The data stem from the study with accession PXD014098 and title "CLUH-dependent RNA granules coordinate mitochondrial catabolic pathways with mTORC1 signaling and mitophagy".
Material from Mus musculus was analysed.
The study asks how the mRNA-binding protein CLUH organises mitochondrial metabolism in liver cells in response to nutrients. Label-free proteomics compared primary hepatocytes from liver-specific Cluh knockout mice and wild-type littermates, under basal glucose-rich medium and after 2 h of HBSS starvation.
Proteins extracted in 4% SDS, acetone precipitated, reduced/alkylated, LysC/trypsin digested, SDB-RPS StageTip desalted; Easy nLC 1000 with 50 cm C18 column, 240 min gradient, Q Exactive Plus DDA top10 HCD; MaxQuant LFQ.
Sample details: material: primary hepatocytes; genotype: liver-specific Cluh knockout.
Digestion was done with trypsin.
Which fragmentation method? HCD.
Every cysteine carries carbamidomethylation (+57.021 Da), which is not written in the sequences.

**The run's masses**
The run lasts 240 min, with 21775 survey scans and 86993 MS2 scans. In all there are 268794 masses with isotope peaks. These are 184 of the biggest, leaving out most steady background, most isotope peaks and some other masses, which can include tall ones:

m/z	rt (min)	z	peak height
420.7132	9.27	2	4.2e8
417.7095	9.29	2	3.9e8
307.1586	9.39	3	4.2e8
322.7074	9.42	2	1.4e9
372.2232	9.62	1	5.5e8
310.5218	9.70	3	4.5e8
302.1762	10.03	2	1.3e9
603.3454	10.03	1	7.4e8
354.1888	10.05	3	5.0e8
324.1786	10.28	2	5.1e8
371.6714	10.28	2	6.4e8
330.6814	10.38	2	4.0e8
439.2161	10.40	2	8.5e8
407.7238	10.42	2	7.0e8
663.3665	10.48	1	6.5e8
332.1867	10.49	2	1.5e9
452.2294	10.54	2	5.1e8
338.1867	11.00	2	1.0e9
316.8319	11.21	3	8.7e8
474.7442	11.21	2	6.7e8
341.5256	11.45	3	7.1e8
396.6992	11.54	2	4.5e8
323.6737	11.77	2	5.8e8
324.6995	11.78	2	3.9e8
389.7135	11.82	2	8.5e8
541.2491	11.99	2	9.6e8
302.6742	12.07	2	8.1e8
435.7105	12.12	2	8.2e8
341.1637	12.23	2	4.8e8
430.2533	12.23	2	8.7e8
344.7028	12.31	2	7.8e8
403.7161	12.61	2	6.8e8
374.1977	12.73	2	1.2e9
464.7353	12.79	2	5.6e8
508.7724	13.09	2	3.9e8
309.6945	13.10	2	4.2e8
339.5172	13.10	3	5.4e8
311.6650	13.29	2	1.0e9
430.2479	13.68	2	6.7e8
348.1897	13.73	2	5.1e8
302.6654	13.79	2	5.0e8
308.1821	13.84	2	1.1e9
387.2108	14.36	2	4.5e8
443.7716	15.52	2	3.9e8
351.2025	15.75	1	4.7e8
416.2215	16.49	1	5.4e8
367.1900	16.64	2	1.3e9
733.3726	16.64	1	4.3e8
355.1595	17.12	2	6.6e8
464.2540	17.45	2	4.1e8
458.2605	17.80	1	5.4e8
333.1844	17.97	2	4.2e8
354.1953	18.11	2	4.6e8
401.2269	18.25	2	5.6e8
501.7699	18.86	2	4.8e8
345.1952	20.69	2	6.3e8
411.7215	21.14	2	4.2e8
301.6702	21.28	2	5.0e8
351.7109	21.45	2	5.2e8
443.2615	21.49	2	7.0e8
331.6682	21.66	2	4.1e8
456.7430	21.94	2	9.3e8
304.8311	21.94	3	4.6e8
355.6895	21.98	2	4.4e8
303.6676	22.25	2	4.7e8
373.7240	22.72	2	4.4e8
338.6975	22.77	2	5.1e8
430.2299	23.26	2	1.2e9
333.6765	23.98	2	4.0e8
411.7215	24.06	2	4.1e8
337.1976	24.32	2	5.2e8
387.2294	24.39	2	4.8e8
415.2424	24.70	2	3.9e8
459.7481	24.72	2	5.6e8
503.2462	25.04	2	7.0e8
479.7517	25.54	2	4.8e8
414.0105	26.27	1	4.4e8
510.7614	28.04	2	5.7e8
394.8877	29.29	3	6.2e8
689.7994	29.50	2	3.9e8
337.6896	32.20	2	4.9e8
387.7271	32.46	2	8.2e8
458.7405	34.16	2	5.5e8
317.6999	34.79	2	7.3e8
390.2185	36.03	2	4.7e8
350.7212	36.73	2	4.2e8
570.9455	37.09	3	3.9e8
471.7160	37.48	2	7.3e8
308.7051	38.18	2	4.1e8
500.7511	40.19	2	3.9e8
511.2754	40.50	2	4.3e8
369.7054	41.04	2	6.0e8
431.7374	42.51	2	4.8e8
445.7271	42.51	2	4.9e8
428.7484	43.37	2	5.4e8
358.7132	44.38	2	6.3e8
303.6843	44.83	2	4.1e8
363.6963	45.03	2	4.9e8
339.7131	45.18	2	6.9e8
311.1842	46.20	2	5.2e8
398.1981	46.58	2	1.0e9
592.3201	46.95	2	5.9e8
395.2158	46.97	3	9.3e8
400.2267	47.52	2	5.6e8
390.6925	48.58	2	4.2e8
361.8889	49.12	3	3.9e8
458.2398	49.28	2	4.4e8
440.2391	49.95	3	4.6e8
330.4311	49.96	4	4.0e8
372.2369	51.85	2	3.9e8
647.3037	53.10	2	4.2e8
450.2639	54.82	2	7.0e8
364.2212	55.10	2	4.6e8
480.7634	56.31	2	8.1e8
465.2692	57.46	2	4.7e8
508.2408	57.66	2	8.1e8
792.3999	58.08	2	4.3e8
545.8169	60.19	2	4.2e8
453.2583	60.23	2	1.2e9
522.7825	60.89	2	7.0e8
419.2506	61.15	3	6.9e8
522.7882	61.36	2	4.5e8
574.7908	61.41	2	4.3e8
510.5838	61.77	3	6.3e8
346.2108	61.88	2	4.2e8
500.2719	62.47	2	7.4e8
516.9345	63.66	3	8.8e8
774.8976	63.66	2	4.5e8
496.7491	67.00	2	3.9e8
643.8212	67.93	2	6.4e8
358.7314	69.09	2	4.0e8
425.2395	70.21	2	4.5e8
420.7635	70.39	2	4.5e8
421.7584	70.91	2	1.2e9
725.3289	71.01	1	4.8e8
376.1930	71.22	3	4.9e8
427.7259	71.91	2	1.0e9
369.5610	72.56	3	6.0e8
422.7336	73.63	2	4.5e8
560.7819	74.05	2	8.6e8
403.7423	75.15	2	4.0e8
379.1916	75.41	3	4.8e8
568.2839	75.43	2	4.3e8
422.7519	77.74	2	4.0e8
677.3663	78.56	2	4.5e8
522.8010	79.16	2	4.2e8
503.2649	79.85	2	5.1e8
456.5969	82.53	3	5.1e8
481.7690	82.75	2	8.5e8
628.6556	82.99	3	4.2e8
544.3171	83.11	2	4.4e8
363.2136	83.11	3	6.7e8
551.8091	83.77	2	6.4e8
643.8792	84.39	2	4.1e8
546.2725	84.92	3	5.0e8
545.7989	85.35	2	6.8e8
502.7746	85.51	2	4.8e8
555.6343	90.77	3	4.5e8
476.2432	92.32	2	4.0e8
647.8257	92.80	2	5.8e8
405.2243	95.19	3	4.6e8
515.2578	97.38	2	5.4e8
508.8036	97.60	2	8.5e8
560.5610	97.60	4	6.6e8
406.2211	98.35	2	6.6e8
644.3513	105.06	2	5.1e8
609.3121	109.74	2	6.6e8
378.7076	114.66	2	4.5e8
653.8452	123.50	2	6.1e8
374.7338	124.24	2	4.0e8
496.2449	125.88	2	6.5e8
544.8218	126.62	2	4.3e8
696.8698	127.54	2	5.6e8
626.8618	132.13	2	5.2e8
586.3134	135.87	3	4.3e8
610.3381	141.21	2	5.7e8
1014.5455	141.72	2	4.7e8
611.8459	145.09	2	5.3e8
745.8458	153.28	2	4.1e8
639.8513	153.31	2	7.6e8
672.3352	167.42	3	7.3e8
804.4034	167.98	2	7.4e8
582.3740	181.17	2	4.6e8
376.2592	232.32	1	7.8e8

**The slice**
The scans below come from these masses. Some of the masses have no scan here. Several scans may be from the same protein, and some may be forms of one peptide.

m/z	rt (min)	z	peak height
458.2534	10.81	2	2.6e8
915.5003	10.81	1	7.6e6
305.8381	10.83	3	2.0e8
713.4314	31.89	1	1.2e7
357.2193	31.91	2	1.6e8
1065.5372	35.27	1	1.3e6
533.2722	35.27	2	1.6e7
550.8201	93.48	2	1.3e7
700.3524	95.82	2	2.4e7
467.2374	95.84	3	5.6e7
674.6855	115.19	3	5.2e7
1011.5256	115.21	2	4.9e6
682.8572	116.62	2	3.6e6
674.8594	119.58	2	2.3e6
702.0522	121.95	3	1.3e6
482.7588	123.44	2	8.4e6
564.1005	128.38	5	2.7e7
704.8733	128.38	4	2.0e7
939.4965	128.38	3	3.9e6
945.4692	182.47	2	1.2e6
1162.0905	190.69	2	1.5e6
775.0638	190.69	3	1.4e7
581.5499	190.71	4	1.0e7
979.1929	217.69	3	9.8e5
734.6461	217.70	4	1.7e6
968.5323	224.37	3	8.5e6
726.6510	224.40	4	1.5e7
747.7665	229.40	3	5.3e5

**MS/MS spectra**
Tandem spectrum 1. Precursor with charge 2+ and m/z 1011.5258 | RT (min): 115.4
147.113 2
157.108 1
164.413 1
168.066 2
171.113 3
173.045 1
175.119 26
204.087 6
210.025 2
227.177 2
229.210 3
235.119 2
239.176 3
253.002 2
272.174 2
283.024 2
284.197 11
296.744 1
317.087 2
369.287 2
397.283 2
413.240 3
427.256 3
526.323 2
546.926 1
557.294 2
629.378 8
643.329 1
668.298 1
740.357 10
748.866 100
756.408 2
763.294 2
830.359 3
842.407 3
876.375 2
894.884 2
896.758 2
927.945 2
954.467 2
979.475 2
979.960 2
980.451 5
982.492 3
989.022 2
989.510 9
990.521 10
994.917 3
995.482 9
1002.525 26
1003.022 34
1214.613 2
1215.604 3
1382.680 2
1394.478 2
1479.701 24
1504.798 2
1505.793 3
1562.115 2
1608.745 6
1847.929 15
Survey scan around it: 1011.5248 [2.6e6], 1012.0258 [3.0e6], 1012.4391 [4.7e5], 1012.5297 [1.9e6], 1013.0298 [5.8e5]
Fragment assignments:
y1: 175.119
y5: 668.298
y13 2+: 748.866
b2: 171.113
b3: 284.197
b4: 397.283
b5: 526.323
b17: 1847.929
y1-H2O: 157.108
y13-NH3: 1479.701
y13-NH3 2+: 740.357
y14-NH3: 1608.745
a4: 369.287
p-H2O 2+: 1002.525
II internal: 227.177
AIIE internal: 427.256
p-H2O 2+ isotope: 1003.022
Sequence: VAIIEPGGFRTNVSNYER
ID confidence: 0.90

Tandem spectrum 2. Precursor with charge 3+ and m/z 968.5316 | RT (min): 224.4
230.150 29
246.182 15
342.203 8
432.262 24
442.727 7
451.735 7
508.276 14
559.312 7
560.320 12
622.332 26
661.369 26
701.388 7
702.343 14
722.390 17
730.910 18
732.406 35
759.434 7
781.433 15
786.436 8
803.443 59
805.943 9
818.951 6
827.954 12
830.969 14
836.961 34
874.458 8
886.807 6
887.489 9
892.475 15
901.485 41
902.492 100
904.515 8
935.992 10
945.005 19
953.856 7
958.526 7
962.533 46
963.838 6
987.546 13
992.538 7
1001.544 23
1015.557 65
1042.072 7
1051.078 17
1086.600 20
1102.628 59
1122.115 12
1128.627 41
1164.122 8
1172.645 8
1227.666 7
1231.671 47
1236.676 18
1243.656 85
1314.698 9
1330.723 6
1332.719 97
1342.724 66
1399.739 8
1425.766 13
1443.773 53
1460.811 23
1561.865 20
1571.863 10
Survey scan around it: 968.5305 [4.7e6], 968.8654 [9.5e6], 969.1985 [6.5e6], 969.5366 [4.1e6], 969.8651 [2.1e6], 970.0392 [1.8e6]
Fragment assignments:
y2: 246.182
y3: 432.262
y4: 560.320
y5: 661.369
y6: 732.406
y7: 803.443
y10: 1102.628
y11: 1231.671
y12: 1332.719
y13: 1460.811
y13 2+: 730.910
y14: 1561.865
y14 2+: 781.433
y15 2+: 830.969
b6: 702.343
b8 2+: 451.735
b9 2+: 508.276
b10: 1128.627
b11: 1243.656
b11 2+: 622.332
b12: 1342.724
b13: 1443.773
b13 2+: 722.390
b14: 1571.863
b14 2+: 786.436
b15 2+: 836.961
b16 2+: 901.485
b17 2+: 945.005
b18 2+: 1001.544
b19 2+: 1051.078
b20 2+: 1086.600
b21 2+: 1122.115
b22 2+: 1172.645
b23 2+: 1236.676
y12-H2O: 1314.698
b8-H2O 2+: 442.727
b13-H2O: 1425.766
b15-H2O 2+: 827.954
b16-H2O 2+: 892.475
b17-H2O 2+: 935.992
b18-H2O 2+: 992.538
b19-H2O 2+: 1042.072
b22-NH3 2+: 1164.122
b23-H2O 2+: 1227.666
p-H2O 3+: 962.533
TK internal: 230.150
ILD internal: 342.203
Sequence: TSDRLETVILDVTKTESIVAATQWVK
ID confidence: 0.99

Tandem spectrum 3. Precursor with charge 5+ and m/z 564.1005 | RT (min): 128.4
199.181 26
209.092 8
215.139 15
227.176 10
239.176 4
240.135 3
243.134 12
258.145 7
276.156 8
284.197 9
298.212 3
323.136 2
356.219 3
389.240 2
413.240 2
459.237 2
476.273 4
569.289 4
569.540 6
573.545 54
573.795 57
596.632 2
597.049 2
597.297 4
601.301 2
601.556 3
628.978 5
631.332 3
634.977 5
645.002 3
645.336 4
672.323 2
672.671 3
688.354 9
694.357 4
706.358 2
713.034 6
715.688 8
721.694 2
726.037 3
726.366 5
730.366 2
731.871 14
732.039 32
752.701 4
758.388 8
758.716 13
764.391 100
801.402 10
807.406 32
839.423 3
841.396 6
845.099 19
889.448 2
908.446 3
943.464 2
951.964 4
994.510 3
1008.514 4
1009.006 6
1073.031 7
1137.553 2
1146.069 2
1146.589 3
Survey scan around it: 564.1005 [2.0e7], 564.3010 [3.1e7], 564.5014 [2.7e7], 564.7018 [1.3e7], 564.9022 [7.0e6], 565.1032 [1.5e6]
Fragment assignments:
y2: 276.156
y3: 389.240
y4: 476.273
y10 2+: 631.332
y11 2+: 688.354
y11 3+: 459.237
y12 2+: 731.871
y16 3+: 645.002
y18 3+: 713.034
y19 3+: 732.039
y20 3+: 764.391
y21 3+: 807.406
y22 3+: 845.099
b3: 284.197
y2-H2O: 258.145
II-CO internal: 199.181
IE-CO internal: 215.139
II internal: 227.176
IE internal: 243.134
AII internal: 298.212
IIE internal: 356.219
y16 3+ isotope: 645.336
Sequence: VAIIEPGGFRTNVSNYERLSHSIEK
ID confidence: 0.99

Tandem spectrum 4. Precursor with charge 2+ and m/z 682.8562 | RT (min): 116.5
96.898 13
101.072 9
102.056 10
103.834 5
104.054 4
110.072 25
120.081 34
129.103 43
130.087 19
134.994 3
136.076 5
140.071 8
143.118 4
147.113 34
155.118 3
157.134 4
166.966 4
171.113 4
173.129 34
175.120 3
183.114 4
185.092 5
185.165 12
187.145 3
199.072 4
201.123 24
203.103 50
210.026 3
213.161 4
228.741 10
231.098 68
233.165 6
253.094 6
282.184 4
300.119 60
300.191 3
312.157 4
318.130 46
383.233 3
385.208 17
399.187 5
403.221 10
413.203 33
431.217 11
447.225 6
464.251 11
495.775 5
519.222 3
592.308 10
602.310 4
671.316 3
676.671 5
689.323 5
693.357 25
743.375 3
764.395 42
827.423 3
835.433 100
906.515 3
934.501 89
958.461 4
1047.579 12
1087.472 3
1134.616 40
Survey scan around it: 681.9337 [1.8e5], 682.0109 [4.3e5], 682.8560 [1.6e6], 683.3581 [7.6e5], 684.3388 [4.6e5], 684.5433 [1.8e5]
Fragment assignments:
y1: 147.113
y3: 464.251
y4: 592.308
y5: 693.357
y6: 764.395
y7: 835.433
y8: 934.501
y9: 1047.579
y10: 1134.616
b2: 231.098
b3: 318.130
b4: 431.217
y1-H2O: 129.103
y1-NH3: 130.087
y3-NH3: 447.225
b3-H2O: 300.119
b4-H2O: 413.203
a2: 203.103
a4: 403.221
VA-CO internal: 143.118
VA internal: 171.113
SI-CO internal: 173.129
SI-H2O internal: 183.114
IV-CO internal: 185.165
SI internal: 201.123
IV internal: 213.161
SIV-H2O internal: 282.184
SIV internal: 300.191
ATQW(+31.99) internal: 519.222
imm Q: 101.072
imm E: 102.056
Sequence: TESIVAATQW(+31.99)VK
ID confidence: 0.90

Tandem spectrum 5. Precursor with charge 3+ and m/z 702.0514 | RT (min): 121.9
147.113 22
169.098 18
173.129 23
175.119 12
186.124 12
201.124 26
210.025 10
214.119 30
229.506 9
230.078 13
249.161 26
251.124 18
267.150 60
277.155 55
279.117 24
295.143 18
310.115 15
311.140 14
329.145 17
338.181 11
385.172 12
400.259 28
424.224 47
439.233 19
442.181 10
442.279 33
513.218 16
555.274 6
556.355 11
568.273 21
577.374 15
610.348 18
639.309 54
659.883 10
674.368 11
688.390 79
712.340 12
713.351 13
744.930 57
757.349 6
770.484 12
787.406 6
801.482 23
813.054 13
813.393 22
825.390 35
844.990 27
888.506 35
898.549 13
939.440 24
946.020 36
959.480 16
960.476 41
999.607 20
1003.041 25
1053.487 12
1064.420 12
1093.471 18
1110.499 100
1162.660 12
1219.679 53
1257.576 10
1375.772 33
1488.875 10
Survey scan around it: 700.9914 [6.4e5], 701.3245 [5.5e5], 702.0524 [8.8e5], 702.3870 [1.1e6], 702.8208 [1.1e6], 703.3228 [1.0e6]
Fragment assignments: -
Sequence: none found
Several fragments fit a peptide of similar m/z: FFGNNWAETYR/2 at m/z 702.82, with y1 175.119, b2 295.143, y2 338.181, y3 439.233, y4 568.273, y5 639.309, y6 825.390, y9 1110.499

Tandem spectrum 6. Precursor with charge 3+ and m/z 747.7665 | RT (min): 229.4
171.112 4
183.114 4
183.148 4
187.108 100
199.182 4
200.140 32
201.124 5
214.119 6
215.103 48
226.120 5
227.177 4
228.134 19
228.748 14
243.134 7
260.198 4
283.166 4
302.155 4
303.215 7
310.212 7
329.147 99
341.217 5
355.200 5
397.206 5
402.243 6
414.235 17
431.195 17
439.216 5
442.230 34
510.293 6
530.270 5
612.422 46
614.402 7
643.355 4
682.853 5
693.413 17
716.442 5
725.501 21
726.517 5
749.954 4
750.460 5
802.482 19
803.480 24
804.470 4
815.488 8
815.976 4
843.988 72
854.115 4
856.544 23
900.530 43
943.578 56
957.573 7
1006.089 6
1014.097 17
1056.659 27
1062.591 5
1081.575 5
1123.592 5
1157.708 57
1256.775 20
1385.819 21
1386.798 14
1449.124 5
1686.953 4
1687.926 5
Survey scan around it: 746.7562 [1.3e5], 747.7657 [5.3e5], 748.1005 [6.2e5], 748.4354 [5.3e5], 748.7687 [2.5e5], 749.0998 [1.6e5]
Fragment assignments:
y2: 303.215
y5: 612.422
y6: 725.501
y7: 856.544
y8: 943.578
y9: 1056.659
y10: 1157.708
y11: 1256.775
y12: 1385.819
y12 2+: 693.413
y13 2+: 749.954
y15: 1686.953
y15 2+: 843.988
y16 2+: 900.530
y18 2+: 1014.097
b2: 215.103
b3: 329.147
b4: 442.230
a2: 187.108
a4: 414.235
LG internal: 171.112
VT-H2O internal: 183.114
LL-CO internal: 199.182
NL-CO internal: 200.140
VT internal: 201.124
VN internal: 214.119
LL internal: 227.177
NL internal: 228.134
IE internal: 243.134
LGM internal: 302.155
PLV internal: 310.212
NLL internal: 341.217
GMIE internal: 431.195
y13 2+ isotope: 750.460
Sequence: DVNLLGMIEVTLSMLPLVRK
ID confidence: 0.99

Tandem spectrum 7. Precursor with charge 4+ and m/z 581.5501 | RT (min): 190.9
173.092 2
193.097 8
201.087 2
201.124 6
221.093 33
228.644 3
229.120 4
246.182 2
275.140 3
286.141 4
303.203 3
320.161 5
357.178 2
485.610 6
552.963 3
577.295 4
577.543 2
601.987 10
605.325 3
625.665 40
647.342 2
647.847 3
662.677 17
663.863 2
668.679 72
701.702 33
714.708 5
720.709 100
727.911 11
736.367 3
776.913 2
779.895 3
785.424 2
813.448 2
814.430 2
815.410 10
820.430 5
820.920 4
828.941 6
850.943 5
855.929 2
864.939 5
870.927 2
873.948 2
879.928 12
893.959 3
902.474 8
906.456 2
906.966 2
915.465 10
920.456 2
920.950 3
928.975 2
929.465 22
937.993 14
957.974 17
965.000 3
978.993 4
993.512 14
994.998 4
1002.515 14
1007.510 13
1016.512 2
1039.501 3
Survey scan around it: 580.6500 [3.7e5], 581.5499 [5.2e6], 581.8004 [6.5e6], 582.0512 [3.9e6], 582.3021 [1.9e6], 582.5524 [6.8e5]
Fragment assignments:
y2: 246.182
y3: 303.203
y7: 813.448
y12 2+: 727.911
y12 3+: 485.610
y13 2+: 785.424
y14 2+: 828.941
y14 3+: 552.963
y15 2+: 902.474
y15 3+: 601.987
y16 2+: 937.993
y16 3+: 625.665
y17 2+: 1002.515
y17 3+: 668.679
y18 3+: 701.702
y19 3+: 720.709
b2: 221.093
b3: 320.161
b15 2+: 855.929
b18 2+: 1039.501
y13-NH3 2+: 776.913
y14-NH3 2+: 820.430
y15-NH3 2+: 893.959
y17-H2O 2+: 993.512
a2: 193.097
p-NH3 4+: 577.295
EA-CO internal: 173.092
EA internal: 201.087
SL internal: 201.124
VE internal: 229.120
GVE internal: 286.141
GVEA internal: 357.178
p-NH3 4+ isotope: 577.543
Sequence: YGVEAFSDSLRREISYFGVK
ID confidence: 0.50
Runners-up: YGVEAFSDSLRRELSYFGVK, probability 0.50
I/L variants: identical fragment masses.

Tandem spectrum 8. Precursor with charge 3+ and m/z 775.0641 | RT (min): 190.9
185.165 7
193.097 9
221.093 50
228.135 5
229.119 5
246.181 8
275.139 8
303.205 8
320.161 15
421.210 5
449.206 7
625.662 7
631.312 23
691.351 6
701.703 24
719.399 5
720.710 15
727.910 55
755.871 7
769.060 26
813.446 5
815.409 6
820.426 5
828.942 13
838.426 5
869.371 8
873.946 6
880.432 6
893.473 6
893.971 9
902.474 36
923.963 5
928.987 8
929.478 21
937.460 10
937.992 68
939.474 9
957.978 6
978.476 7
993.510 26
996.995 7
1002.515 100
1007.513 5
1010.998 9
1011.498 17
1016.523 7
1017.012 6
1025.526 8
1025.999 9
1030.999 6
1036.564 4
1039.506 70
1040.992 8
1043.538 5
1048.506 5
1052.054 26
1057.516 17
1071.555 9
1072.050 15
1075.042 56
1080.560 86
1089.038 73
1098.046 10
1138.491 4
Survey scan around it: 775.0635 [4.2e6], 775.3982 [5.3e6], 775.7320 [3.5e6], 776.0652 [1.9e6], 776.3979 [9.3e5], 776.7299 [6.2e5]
Fragment assignments:
y2: 246.181
y3: 303.205
y7: 813.446
y12 2+: 727.910
y14 2+: 828.942
y15 2+: 902.474
y16 2+: 937.992
y17 2+: 1002.515
y18 2+: 1052.054
y18 3+: 701.703
y19 2+: 1080.560
y19 3+: 720.710
b2: 221.093
b3: 320.161
b4: 449.206
b8: 869.371
b12 2+: 691.351
b13 2+: 755.871
b16 2+: 937.460
b17 2+: 1010.998
b18 2+: 1039.506
b19 2+: 1089.038
y12-NH3 2+: 719.399
y14-NH3 2+: 820.426
y15-H2O 2+: 893.473
y15-NH3 2+: 893.971
y16-H2O 2+: 928.987
y16-NH3 2+: 929.478
y17-H2O 2+: 993.510
y18-NH3 2+: 1043.538
y19-H2O 2+: 1071.555
y19-NH3 2+: 1072.050
b18-NH3 2+: 1030.999
a2: 193.097
a4: 421.210
p-H2O 3+: 769.060
VE internal: 229.119
b17 2+ isotope: 1011.498
Sequence: YGVEAFSDSLRREISYFGVK
ID confidence: 0.50
Runners-up: YGVEAFSDSLRRELSYFGVK, probability 0.50
I/L variants: identical fragment masses.

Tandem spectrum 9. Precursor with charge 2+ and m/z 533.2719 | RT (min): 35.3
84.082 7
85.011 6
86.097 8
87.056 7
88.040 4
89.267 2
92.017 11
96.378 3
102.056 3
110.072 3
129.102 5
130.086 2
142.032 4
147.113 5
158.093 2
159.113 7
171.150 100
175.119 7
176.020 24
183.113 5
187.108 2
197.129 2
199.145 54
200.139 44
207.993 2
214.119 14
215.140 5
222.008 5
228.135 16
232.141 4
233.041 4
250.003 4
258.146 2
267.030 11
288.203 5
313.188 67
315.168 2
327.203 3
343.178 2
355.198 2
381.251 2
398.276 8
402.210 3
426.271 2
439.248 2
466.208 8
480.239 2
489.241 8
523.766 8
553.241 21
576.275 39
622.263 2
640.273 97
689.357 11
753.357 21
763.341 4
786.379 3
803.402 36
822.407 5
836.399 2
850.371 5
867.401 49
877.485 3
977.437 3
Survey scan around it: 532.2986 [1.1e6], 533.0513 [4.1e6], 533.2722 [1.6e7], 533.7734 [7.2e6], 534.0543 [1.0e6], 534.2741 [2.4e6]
Fragment assignments:
y1: 175.119
y2: 232.141
y4: 466.208
y5: 553.241
y6: 640.273
y7: 753.357
y8: 867.401
b2: 199.145
b3: 313.188
b4: 426.271
y1-NH3: 158.093
y4-CH4SO: 402.210
y5-CH4SO: 489.241
y6-CH4SO: 576.275
y6-H2O: 622.263
y7-CH4SO: 689.357
y8-CH4SO: 803.402
y8-NH3: 850.371
a2: 171.150
a4: 398.276
NI-CO internal: 200.139
VN internal: 214.119
NI internal: 228.135
NIS internal: 315.168
VNI internal: 327.203
imm L/I: 86.097
imm N: 87.056
Sequence: VVNISSSM(+15.99)GR
ID confidence: 0.99

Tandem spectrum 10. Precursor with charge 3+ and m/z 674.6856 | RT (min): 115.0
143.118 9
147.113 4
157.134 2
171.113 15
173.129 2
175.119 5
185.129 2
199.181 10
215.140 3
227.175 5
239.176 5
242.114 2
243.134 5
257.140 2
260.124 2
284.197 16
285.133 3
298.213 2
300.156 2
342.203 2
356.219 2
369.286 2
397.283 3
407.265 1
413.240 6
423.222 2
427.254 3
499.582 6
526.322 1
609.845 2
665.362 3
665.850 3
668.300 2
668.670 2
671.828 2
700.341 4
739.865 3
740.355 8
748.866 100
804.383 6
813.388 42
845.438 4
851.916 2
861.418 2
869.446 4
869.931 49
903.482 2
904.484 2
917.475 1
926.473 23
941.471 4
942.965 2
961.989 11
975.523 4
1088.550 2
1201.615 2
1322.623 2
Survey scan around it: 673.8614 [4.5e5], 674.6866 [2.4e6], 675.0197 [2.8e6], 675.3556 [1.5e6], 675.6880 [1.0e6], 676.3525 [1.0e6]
The same neutral mass as scan 1, at another charge and at about the same time. Shared peaks include scan 1's b2, b3, b4, b5, y1, y5 and y13 2+.
Fragment assignments:
y1: 175.119
y5: 668.300
y11 2+: 671.828
y12 2+: 700.341
y13 2+: 748.866
y14 2+: 813.388
y15 2+: 869.931
y16 2+: 926.473
y17 2+: 961.989
b2: 171.113
b3: 284.197
b4: 397.283
b5: 526.322
y13-H2O 2+: 739.865
y13-NH3 2+: 740.355
y14-H2O 2+: 804.383
y15-NH3 2+: 861.418
y16-H2O 2+: 917.475
a2: 143.118
a4: 369.286
AI-CO internal: 157.134
AI internal: 185.129
II-CO internal: 199.181
IE-CO internal: 215.140
II internal: 227.175
IE internal: 243.134
AII internal: 298.213
IIE internal: 356.219
AIIE internal: 427.254
Sequence: VAIIEPGGFRTNVSNYER
ID confidence: 0.99

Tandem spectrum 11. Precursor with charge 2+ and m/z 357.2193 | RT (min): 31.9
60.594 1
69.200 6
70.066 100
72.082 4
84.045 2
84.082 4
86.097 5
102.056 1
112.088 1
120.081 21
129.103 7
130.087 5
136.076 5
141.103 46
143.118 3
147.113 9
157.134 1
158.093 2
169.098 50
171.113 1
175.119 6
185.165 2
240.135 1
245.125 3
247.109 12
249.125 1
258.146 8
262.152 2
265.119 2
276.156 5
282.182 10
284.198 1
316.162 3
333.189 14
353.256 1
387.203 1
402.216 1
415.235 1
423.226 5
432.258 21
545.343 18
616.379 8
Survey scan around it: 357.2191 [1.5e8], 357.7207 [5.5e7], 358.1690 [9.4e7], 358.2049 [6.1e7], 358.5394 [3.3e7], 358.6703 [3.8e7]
Fragment assignments:
y1: 175.119
y2: 262.152
y3: 333.189
y4: 432.258
y5: 545.343
y6: 616.379
b2: 169.098
b3: 282.182
y1-NH3: 158.093
y2-NH3: 245.125
y3-NH3: 316.162
y4-NH3: 415.235
a2: 141.103
VA-CO internal: 143.118
VA internal: 171.113
VAS-H2O internal: 240.135
VAS internal: 258.146
ALV internal: 284.198
imm P: 70.066
imm V: 72.082
imm L/I: 86.097
imm R-NH3: 112.088
Sequence: PALVASR
ID confidence: 0.90

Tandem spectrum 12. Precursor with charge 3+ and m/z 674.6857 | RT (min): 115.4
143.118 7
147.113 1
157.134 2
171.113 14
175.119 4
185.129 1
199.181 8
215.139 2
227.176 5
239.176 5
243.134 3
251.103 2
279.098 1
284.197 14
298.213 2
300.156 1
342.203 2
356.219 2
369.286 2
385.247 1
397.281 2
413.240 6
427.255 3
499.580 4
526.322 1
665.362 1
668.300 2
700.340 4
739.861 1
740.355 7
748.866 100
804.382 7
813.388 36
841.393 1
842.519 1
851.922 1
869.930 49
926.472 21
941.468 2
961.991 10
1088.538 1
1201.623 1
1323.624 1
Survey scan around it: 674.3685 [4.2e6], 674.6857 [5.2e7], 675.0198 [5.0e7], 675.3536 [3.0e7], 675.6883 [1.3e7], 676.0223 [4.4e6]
The same precursor as scan 10 and at about the same time. The peaks in common include scan 10's y1, y5, y12 2+, y13 2+, y14 2+, y15 2+, y16 2+ and y17 2+.
Fragment assignments:
y1: 175.119
y5: 668.300
y12 2+: 700.340
y13 2+: 748.866
y14 2+: 813.388
y15 2+: 869.930
y16 2+: 926.472
y17 2+: 961.991
b2: 171.113
b3: 284.197
b4: 397.281
b5: 526.322
y13-H2O 2+: 739.861
y13-NH3 2+: 740.355
y14-H2O 2+: 804.382
a2: 143.118
a4: 369.286
AI-CO internal: 157.134
AI internal: 185.129
II-CO internal: 199.181
IE-CO internal: 215.139
II internal: 227.176
IE internal: 243.134
AII internal: 298.213
IIE internal: 356.219
AIIE internal: 427.255
Sequence: VAIIEPGGFRTNVSNYER
ID confidence: 0.90

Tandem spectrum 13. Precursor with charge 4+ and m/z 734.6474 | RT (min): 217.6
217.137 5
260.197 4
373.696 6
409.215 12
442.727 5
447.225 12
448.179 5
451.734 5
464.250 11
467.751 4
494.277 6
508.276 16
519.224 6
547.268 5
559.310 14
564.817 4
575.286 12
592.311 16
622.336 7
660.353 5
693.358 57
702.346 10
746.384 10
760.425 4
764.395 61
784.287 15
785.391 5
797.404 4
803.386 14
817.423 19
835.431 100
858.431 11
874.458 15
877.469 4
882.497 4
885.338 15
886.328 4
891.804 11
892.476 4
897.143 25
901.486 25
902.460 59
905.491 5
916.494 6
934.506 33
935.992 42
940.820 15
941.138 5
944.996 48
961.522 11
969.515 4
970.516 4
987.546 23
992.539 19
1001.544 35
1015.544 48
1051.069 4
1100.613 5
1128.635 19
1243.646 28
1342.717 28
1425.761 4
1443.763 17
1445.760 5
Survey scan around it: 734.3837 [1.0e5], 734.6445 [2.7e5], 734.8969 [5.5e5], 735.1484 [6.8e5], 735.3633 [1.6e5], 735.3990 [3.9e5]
Relative to scan 2, the neutral mass is about 31.99 Da heavier. Shared peaks include scan 2's b11, b11 2+, b12, b13, b16 2+, b17 2+, b18 2+ and b19 2+. Shifted by that mass: that scan's y3 to 464.250, y4 to 592.311, y5 to 693.358, y6 to 764.395, y7 to 835.431.
Fragment assignments:
y3: 464.250
y4: 592.311
y5: 693.358
y6: 764.395
y7: 835.431
y8: 934.506
y8 2+: 467.751
y24 3+: 916.494
b6: 702.346
b7: 803.386
b8: 902.460
b8 2+: 451.734
b9: 1015.544
b9 2+: 508.276
b10: 1128.635
b10 2+: 564.817
b11: 1243.646
b11 2+: 622.336
b12: 1342.717
b13: 1443.763
b16 2+: 901.486
b17 2+: 944.996
b18 2+: 1001.544
b19 2+: 1051.069
y3-NH3: 447.225
y4-NH3: 575.286
y6-H2O: 746.384
y6-H2O 2+: 373.696
y7-H2O: 817.423
y7-H2O 2+: 409.215
b7-H2O: 785.391
b8-H2O 2+: 442.727
b13-H2O: 1425.761
b16-H2O 2+: 892.476
b17-H2O 2+: 935.992
b18-H2O 2+: 992.539
a9: 987.546
ATQW(+31.99) internal: 519.224
Sequence: TSDRLETVILDVTKTESIVAATQW(+31.99)VK
ID confidence: 0.90

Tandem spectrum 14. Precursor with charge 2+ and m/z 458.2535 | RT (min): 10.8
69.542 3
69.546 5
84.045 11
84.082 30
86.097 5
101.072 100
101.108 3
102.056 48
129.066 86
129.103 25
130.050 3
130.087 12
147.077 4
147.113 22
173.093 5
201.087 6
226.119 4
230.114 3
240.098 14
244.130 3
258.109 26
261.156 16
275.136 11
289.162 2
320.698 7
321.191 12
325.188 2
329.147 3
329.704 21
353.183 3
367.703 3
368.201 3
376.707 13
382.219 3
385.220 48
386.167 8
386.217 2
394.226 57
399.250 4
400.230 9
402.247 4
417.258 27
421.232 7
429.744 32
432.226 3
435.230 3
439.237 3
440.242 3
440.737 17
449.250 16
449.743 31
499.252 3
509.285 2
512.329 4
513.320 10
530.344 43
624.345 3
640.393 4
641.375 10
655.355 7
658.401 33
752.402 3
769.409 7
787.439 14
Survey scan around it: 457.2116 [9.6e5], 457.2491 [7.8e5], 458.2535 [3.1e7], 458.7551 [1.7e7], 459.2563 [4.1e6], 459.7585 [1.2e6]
Fragment assignments:
y1: 147.113
y2: 261.156
y3: 417.258
y4: 530.344
y5: 658.401
y5 2+: 329.704
y6: 787.439
y6 2+: 394.226
y7 2+: 429.744
b2: 129.066
b3: 258.109
b4: 386.167
b5: 499.252
b6: 655.355
y1-H2O: 129.103
y1-NH3: 130.087
y2-NH3: 244.130
y3-H2O: 399.250
y3-NH3: 400.230
y4-H2O: 512.329
y4-NH3: 513.320
y5-NH3: 641.375
y5-NH3 2+: 321.191
y6-H2O 2+: 385.220
y7-NH3 2+: 421.232
b3-H2O: 240.098
a2: 101.072
a3: 230.114
p-H2O 2+: 449.250
p-NH3 2+: 449.743
AE-CO internal: 173.093
AE internal: 201.087
AEQ internal: 329.147
imm E-H2O: 84.045
imm K-NH3: 84.082
imm L/I: 86.097
imm K: 101.108
imm E: 102.056
Sequence: GAEQLRNK
ID confidence: 0.99

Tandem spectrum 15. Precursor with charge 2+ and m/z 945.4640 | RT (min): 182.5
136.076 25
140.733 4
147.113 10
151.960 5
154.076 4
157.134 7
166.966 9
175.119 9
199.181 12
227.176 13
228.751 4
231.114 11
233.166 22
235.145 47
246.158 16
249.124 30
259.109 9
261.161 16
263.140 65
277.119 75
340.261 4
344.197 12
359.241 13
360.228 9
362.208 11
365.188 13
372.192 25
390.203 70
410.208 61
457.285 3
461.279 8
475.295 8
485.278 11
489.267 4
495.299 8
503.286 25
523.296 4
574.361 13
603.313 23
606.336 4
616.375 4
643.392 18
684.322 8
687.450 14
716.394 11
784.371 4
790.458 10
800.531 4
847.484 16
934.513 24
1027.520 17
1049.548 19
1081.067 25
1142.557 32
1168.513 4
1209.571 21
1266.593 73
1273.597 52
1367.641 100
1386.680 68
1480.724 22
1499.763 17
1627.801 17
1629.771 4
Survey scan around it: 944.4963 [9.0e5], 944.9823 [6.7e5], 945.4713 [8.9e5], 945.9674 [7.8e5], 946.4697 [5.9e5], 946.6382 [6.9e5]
Fragment assignments:
y1: 175.119
y2: 246.158
y3: 359.241
y6: 643.392
y7: 790.458
y8: 847.484
y9: 934.513
y10: 1049.548
y11: 1209.571
y12: 1266.593
y13: 1367.641
y13 2+: 684.322
y14: 1480.724
y15: 1627.801
b2: 263.140
b3: 410.208
b4: 523.296
b5-H2O: 606.336
a2: 235.145
a4: 495.299
LL-CO internal: 199.181
LL internal: 227.176
FI-CO internal: 233.166
FI internal: 261.161
FIT-H2O internal: 344.197
VFI internal: 360.228
FIT internal: 362.208
VFIT internal: 461.279
imm Y: 136.076
Sequence: YVFITGCDSGFGNLLAR
ID confidence: 0.99

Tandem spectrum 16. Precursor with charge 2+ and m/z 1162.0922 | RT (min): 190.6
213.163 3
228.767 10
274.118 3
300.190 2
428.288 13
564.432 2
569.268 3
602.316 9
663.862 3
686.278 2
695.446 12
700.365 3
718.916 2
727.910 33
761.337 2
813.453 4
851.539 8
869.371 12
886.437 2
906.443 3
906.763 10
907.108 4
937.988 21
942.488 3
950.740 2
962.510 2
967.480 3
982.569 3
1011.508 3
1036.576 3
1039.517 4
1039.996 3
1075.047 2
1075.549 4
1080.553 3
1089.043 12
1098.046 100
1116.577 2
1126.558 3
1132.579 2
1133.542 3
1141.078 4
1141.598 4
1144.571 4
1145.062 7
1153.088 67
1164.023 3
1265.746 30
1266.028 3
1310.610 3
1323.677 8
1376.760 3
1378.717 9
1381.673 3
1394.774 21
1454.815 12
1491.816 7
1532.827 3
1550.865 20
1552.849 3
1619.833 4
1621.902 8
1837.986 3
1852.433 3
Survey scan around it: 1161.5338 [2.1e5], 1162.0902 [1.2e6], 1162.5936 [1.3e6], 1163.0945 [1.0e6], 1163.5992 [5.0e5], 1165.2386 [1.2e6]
Fragment assignments:
y6: 700.365
y7: 813.453
y8: 942.488
y12: 1454.815
y12 2+: 727.910
y16 2+: 937.988
y19 2+: 1080.553
b8: 869.371
b12: 1381.673
b18 2+: 1039.517
b19 2+: 1089.043
y12-H2O 2+: 718.916
p-H2O 2+: 1153.088
Sequence: YGVEAFSDSLRREISYFGVK
ID confidence: 0.45
Runners-up: YGVEAFSDSLRRELSYFGVK, probability 0.45
I/L variants: identical fragment masses.
Looks chimeric with: IVSWSQAGVEPSVMGVGPIPAIK/2 at m/z 1161.64, with b3 300.190, y4 428.288, y7 695.446, y9 851.539, y14 1394.774, y16 1550.865, y17 1621.902

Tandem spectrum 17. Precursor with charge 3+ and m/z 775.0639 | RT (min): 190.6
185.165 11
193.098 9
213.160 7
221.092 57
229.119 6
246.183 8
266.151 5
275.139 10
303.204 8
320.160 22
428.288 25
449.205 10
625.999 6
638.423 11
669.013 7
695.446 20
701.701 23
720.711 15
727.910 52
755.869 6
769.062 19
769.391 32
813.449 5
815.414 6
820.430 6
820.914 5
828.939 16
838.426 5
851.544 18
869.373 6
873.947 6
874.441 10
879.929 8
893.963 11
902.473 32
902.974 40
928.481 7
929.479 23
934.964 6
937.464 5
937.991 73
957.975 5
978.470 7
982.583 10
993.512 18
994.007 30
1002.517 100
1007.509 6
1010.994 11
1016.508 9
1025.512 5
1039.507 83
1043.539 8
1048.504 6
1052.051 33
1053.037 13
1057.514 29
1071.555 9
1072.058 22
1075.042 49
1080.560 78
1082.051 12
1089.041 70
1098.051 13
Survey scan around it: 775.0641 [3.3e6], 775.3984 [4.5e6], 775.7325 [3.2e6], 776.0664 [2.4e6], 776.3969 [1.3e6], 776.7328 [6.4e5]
Fragment assignments:
y2: 246.183
y3: 303.204
y7: 813.449
y12 2+: 727.910
y14 2+: 828.939
y15 2+: 902.473
y16 2+: 937.991
y17 2+: 1002.517
y18 2+: 1052.051
y18 3+: 701.701
y19 2+: 1080.560
y19 3+: 720.711
b2: 221.092
b3: 320.160
b4: 449.205
b8: 869.373
b13 2+: 755.869
b16 2+: 937.464
b17 2+: 1010.994
b18 2+: 1039.507
b19 2+: 1089.041
y14-NH3 2+: 820.430
y15-NH3 2+: 893.963
y16-NH3 2+: 929.479
y17-H2O 2+: 993.512
y17-NH3 2+: 994.007
y18-NH3 2+: 1043.539
y19-H2O 2+: 1071.555
y19-NH3 2+: 1072.058
a2: 193.098
p-H2O 3+: 769.062
p-NH3 3+: 769.391
VE internal: 229.119
y15 2+ isotope: 902.974
Sequence: YGVEAFSDSLRREISYFGVK
ID confidence: 0.50
Runners-up: YGVEAFSDSLRRELSYFGVK, probability 0.50
I/L variants: identical fragment masses.
Looks chimeric with: IVSWSQAGVEPSVMGVGPIPAIK/3 at m/z 774.76, with b2 213.160, y4 428.288, y6 638.423, y7 695.446, y10 982.583

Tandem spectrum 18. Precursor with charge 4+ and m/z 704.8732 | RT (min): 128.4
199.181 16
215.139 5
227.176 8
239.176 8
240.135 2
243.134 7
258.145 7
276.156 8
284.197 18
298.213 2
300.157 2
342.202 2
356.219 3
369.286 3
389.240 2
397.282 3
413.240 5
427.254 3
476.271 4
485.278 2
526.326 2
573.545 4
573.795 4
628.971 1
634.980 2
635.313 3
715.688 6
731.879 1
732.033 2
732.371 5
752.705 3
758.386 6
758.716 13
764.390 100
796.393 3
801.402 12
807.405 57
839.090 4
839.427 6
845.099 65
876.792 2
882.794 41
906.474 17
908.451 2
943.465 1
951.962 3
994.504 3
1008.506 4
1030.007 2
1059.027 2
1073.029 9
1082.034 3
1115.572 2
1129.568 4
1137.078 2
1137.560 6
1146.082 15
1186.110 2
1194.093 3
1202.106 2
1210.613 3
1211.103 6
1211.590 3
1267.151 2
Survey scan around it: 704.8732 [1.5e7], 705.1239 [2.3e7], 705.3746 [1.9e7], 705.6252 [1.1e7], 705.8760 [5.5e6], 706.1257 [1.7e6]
The same neutral mass as scan 3, at another charge and at about the same time. The peaks in common include that scan's b3, y2, y3, y4, y19 3+, y20 3+, y21 3+ and y22 3+.
Fragment assignments:
y2: 276.156
y3: 389.240
y4: 476.271
y8 2+: 485.278
y19 3+: 732.033
y20 2+: 1146.082
y20 3+: 764.390
y21 2+: 1210.613
y21 3+: 807.405
y22 2+: 1267.151
y22 3+: 845.099
y23 3+: 882.794
y24 3+: 906.474
b3: 284.197
b4: 397.282
b5: 526.326
y2-H2O: 258.145
y20-H2O 2+: 1137.078
y20-NH3 2+: 1137.560
a4: 369.286
II-CO internal: 199.181
IE-CO internal: 215.139
II internal: 227.176
IE internal: 243.134
AII internal: 298.213
IIE internal: 356.219
AIIE internal: 427.254
y19 3+ isotope: 732.371
Sequence: VAIIEPGGFRTNVSNYERLSHSIEK
ID confidence: 0.90

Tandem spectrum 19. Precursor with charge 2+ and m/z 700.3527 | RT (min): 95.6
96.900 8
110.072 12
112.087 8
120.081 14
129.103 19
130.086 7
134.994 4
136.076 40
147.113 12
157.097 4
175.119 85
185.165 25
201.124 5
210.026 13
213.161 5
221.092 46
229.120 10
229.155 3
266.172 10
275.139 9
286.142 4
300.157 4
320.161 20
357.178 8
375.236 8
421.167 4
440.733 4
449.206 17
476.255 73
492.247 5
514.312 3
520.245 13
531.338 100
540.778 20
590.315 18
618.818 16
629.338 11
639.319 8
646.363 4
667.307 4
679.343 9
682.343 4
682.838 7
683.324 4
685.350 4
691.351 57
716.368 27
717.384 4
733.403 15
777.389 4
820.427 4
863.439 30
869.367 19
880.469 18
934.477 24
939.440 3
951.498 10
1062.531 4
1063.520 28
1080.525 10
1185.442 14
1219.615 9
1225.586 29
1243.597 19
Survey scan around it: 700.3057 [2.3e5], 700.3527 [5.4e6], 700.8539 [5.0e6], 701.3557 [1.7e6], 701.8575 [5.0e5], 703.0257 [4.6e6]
Fragment assignments:
y1: 175.119
y4: 531.338
y5: 646.363
y6: 733.403
y7: 880.469
y7 2+: 440.733
y8: 951.498
y8 2+: 476.255
y9: 1080.525
y9 2+: 540.778
y10 2+: 590.315
y11 2+: 618.818
b2: 221.092
b3: 320.161
b4: 449.206
b5: 520.245
b6: 667.307
b8: 869.367
b11: 1225.586
y4-NH3: 514.312
y5-NH3: 629.338
y6-NH3: 716.368
y7-NH3: 863.439
y8-NH3: 934.477
y9-H2O: 1062.531
y9-NH3: 1063.520
y11-NH3: 1219.615
a5: 492.247
a6: 639.319
p-H2O 2+: 691.351
GV-CO internal: 129.103
GV internal: 157.097
SL internal: 201.124
VE internal: 229.120
GVE internal: 286.142
VEA internal: 300.157
GVEA internal: 357.178
imm R-NH3: 112.087
imm F: 120.081
imm Y: 136.076
Sequence: YGVEAFSDSLRR
ID confidence: 0.99

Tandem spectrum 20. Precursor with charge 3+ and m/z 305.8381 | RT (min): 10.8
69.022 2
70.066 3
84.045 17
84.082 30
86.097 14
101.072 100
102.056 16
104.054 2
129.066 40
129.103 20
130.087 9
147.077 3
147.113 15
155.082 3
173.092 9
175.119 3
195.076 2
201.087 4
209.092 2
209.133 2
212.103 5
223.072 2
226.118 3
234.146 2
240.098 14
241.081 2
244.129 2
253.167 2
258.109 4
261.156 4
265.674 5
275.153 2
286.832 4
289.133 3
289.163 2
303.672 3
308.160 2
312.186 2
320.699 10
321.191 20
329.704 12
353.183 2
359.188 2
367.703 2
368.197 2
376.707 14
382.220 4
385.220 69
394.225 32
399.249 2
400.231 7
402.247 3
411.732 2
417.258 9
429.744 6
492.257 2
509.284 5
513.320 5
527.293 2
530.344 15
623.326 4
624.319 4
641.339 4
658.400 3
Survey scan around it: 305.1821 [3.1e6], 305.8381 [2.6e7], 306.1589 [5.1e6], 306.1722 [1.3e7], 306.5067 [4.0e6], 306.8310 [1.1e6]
The same neutral mass as scan 14, in a different charge state and at about the same time. Recurring here: scan 14's y1, y2, y3, y4, y5, y5 2+, y6 2+ and y7 2+.
Fragment assignments:
y1: 147.113
y2: 261.156
y3: 417.258
y3 2+: 209.133
y4: 530.344
y4 2+: 265.674
y5: 658.400
y5 2+: 329.704
y6 2+: 394.225
y7 2+: 429.744
y7 3+: 286.832
b2: 129.066
b3: 258.109
y1-H2O: 129.103
y1-NH3: 130.087
y2-NH3: 244.129
y3-H2O: 399.249
y3-NH3: 400.231
y4-NH3: 513.320
y5-NH3 2+: 321.191
y6-H2O 2+: 385.220
b3-H2O: 240.098
a2: 101.072
AE-CO internal: 173.092
AE internal: 201.087
EQLR internal: 527.293
imm E-H2O: 84.045
imm K-NH3: 84.082
imm L/I: 86.097
imm E: 102.056
Sequence: GAEQLRNK
ID confidence: 0.99

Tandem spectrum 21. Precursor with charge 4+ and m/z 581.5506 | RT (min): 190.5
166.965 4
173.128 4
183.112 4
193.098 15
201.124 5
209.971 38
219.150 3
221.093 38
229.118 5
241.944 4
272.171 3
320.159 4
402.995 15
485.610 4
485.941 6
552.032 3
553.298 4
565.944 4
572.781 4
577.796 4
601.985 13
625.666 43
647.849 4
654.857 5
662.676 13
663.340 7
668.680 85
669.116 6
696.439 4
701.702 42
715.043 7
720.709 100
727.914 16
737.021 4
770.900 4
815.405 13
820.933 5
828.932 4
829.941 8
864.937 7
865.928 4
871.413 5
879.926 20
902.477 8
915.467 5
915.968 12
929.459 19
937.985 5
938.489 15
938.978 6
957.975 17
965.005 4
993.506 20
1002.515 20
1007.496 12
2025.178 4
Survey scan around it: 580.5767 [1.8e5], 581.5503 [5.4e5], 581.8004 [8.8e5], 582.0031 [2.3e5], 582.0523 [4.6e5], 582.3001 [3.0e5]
Fragment assignments:
y12 2+: 727.914
y12 3+: 485.610
y15 2+: 902.477
y15 3+: 601.985
y16 2+: 937.985
y16 3+: 625.666
y17 2+: 1002.515
y17 3+: 668.680
y18 3+: 701.702
y19 3+: 720.709
b2: 221.093
b3: 320.159
y17-H2O 2+: 993.506
a2: 193.098
SL-CO internal: 173.128
SL-H2O internal: 183.112
SL internal: 201.124
VE internal: 229.118
y12 3+ isotope: 485.941
Sequence: YGVEAFSDSLRREISYFGVK
ID confidence: 0.45
Runners-up: YGVEAFSDSLRRELSYFGVK, probability 0.45
I/L variants: identical fragment masses.

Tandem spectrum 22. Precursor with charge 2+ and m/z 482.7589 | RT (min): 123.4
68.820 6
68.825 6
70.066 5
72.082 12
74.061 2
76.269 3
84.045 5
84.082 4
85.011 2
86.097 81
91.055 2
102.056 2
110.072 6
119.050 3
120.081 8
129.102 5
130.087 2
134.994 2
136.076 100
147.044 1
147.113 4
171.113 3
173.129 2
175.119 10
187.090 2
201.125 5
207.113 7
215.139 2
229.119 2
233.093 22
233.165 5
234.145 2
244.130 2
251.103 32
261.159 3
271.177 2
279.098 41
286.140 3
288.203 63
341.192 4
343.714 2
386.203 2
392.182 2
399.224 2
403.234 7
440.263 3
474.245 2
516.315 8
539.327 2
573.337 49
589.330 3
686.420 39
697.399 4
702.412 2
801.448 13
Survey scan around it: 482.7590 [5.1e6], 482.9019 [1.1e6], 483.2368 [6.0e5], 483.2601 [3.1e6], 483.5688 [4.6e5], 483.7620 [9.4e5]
Fragment assignments: -
Sequence: not identified

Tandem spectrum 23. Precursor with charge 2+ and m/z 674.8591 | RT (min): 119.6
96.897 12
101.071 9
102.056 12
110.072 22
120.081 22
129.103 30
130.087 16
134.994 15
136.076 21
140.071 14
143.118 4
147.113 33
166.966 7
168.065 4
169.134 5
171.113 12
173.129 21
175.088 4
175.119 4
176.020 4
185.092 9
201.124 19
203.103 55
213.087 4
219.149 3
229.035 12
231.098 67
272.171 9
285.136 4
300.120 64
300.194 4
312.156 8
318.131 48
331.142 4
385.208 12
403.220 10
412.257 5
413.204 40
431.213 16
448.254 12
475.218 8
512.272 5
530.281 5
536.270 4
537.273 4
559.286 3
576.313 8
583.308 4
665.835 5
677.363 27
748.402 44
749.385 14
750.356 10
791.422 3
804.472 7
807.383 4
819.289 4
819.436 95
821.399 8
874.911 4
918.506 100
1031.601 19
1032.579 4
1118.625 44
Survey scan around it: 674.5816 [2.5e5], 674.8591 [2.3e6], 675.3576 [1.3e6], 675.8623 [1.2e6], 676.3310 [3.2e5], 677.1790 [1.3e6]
Compared with scan 4, the neutral mass is about 15.99 Da lighter. Recurring here: that scan's b2, b3, b4 and y1. Moved by the same mass: scan 4's y3 to 448.254, y4 to 576.313, y5 to 677.363, y6 to 748.402, y7 to 819.436.
Fragment assignments:
y1: 147.113
y3: 448.254
y4: 576.313
y5: 677.363
y6: 748.402
y7: 819.436
y8: 918.506
y9: 1031.601
y10: 1118.625
b2: 231.098
b3: 318.131
b4: 431.213
b5: 530.281
y1-H2O: 129.103
y1-NH3: 130.087
y4-NH3: 559.286
b2-H2O: 213.087
b3-H2O: 300.120
b4-H2O: 413.204
b5-H2O: 512.272
b6-H2O: 583.308
a2: 203.103
a4: 403.220
VA-CO internal: 143.118
VA internal: 171.113
SI-CO internal: 173.129
SI internal: 201.124
SIV internal: 300.194
QW(+15.99) internal: 331.142
imm Q: 101.071
imm E: 102.056
Sequence: TESIVAATQW(+15.99)VK
ID confidence: 0.75

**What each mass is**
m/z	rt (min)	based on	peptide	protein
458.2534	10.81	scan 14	GAEQLRNK	Rdh7
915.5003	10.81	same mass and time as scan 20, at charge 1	GAEQLRNK	Rdh7
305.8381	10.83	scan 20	GAEQLRNK	Rdh7
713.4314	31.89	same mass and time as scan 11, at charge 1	PALVASR	-
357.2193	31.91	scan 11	PALVASR	-
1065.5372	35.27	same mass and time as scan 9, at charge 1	VVNISSSM(+15.99)GR	Rdh7
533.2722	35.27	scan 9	VVNISSSM(+15.99)GR	Rdh7
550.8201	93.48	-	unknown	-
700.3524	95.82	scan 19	YGVEAFSDSLRR	Rdh7 (or a close relative)
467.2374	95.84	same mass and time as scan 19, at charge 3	YGVEAFSDSLRR	Rdh7 (or a close relative)
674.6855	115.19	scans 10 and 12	VAIIEPGGFRTNVSNYER	Rdh7
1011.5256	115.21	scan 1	VAIIEPGGFRTNVSNYER	Rdh7
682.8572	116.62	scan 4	TESIVAATQW(+31.99)VK	Rdh7 (or a close relative)
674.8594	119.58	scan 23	TESIVAATQW(+15.99)VK (uncertain)	Rdh7 (or a close relative), if the peptide is right
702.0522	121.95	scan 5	unknown	-
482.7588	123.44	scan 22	unknown	-
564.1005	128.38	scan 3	VAIIEPGGFRTNVSNYERLSHSIEK	Rdh7
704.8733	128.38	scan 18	VAIIEPGGFRTNVSNYERLSHSIEK	Rdh7
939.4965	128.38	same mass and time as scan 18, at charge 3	VAIIEPGGFRTNVSNYERLSHSIEK	Rdh7
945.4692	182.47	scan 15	YVFITGCDSGFGNLLAR	Rdh7 (or a close relative)
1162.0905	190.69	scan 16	YGVEAFSDSLRREISYFGVK (I or L uncertain)	Rdh7 (or a close relative)
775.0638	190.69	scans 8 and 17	YGVEAFSDSLRREISYFGVK (I or L uncertain)	Rdh7 (or a close relative)
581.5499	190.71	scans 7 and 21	YGVEAFSDSLRREISYFGVK (I or L uncertain)	Rdh7 (or a close relative)
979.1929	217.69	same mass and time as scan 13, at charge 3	TSDRLETVILDVTKTESIVAATQW(+31.99)VK	Rdh7 (or a close relative)
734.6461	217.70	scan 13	TSDRLETVILDVTKTESIVAATQW(+31.99)VK	Rdh7 (or a close relative)
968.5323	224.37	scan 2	TSDRLETVILDVTKTESIVAATQWVK	Rdh7 (or a close relative)
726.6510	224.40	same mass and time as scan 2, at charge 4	TSDRLETVILDVTKTESIVAATQWVK	Rdh7 (or a close relative)
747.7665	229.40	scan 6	DVNLLGMIEVTLSMLPLVRK	Rdh7 (or a close relative)

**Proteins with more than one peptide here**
- Scans 1, 2, 3, 4, 6, 7, 8, 9, 10, 12, 13, 14, 15, 16, 17, 18, 19, 20 and 21: 10 peptides of Retinol dehydrogenase 7 (Rdh7, O88451). These scans cover residues 31-47, 65-98, 134-153, 158-167 and 180-224 of its 316 residues. 6 of the peptides could also come from a close relative. Scan 23 may belong here too.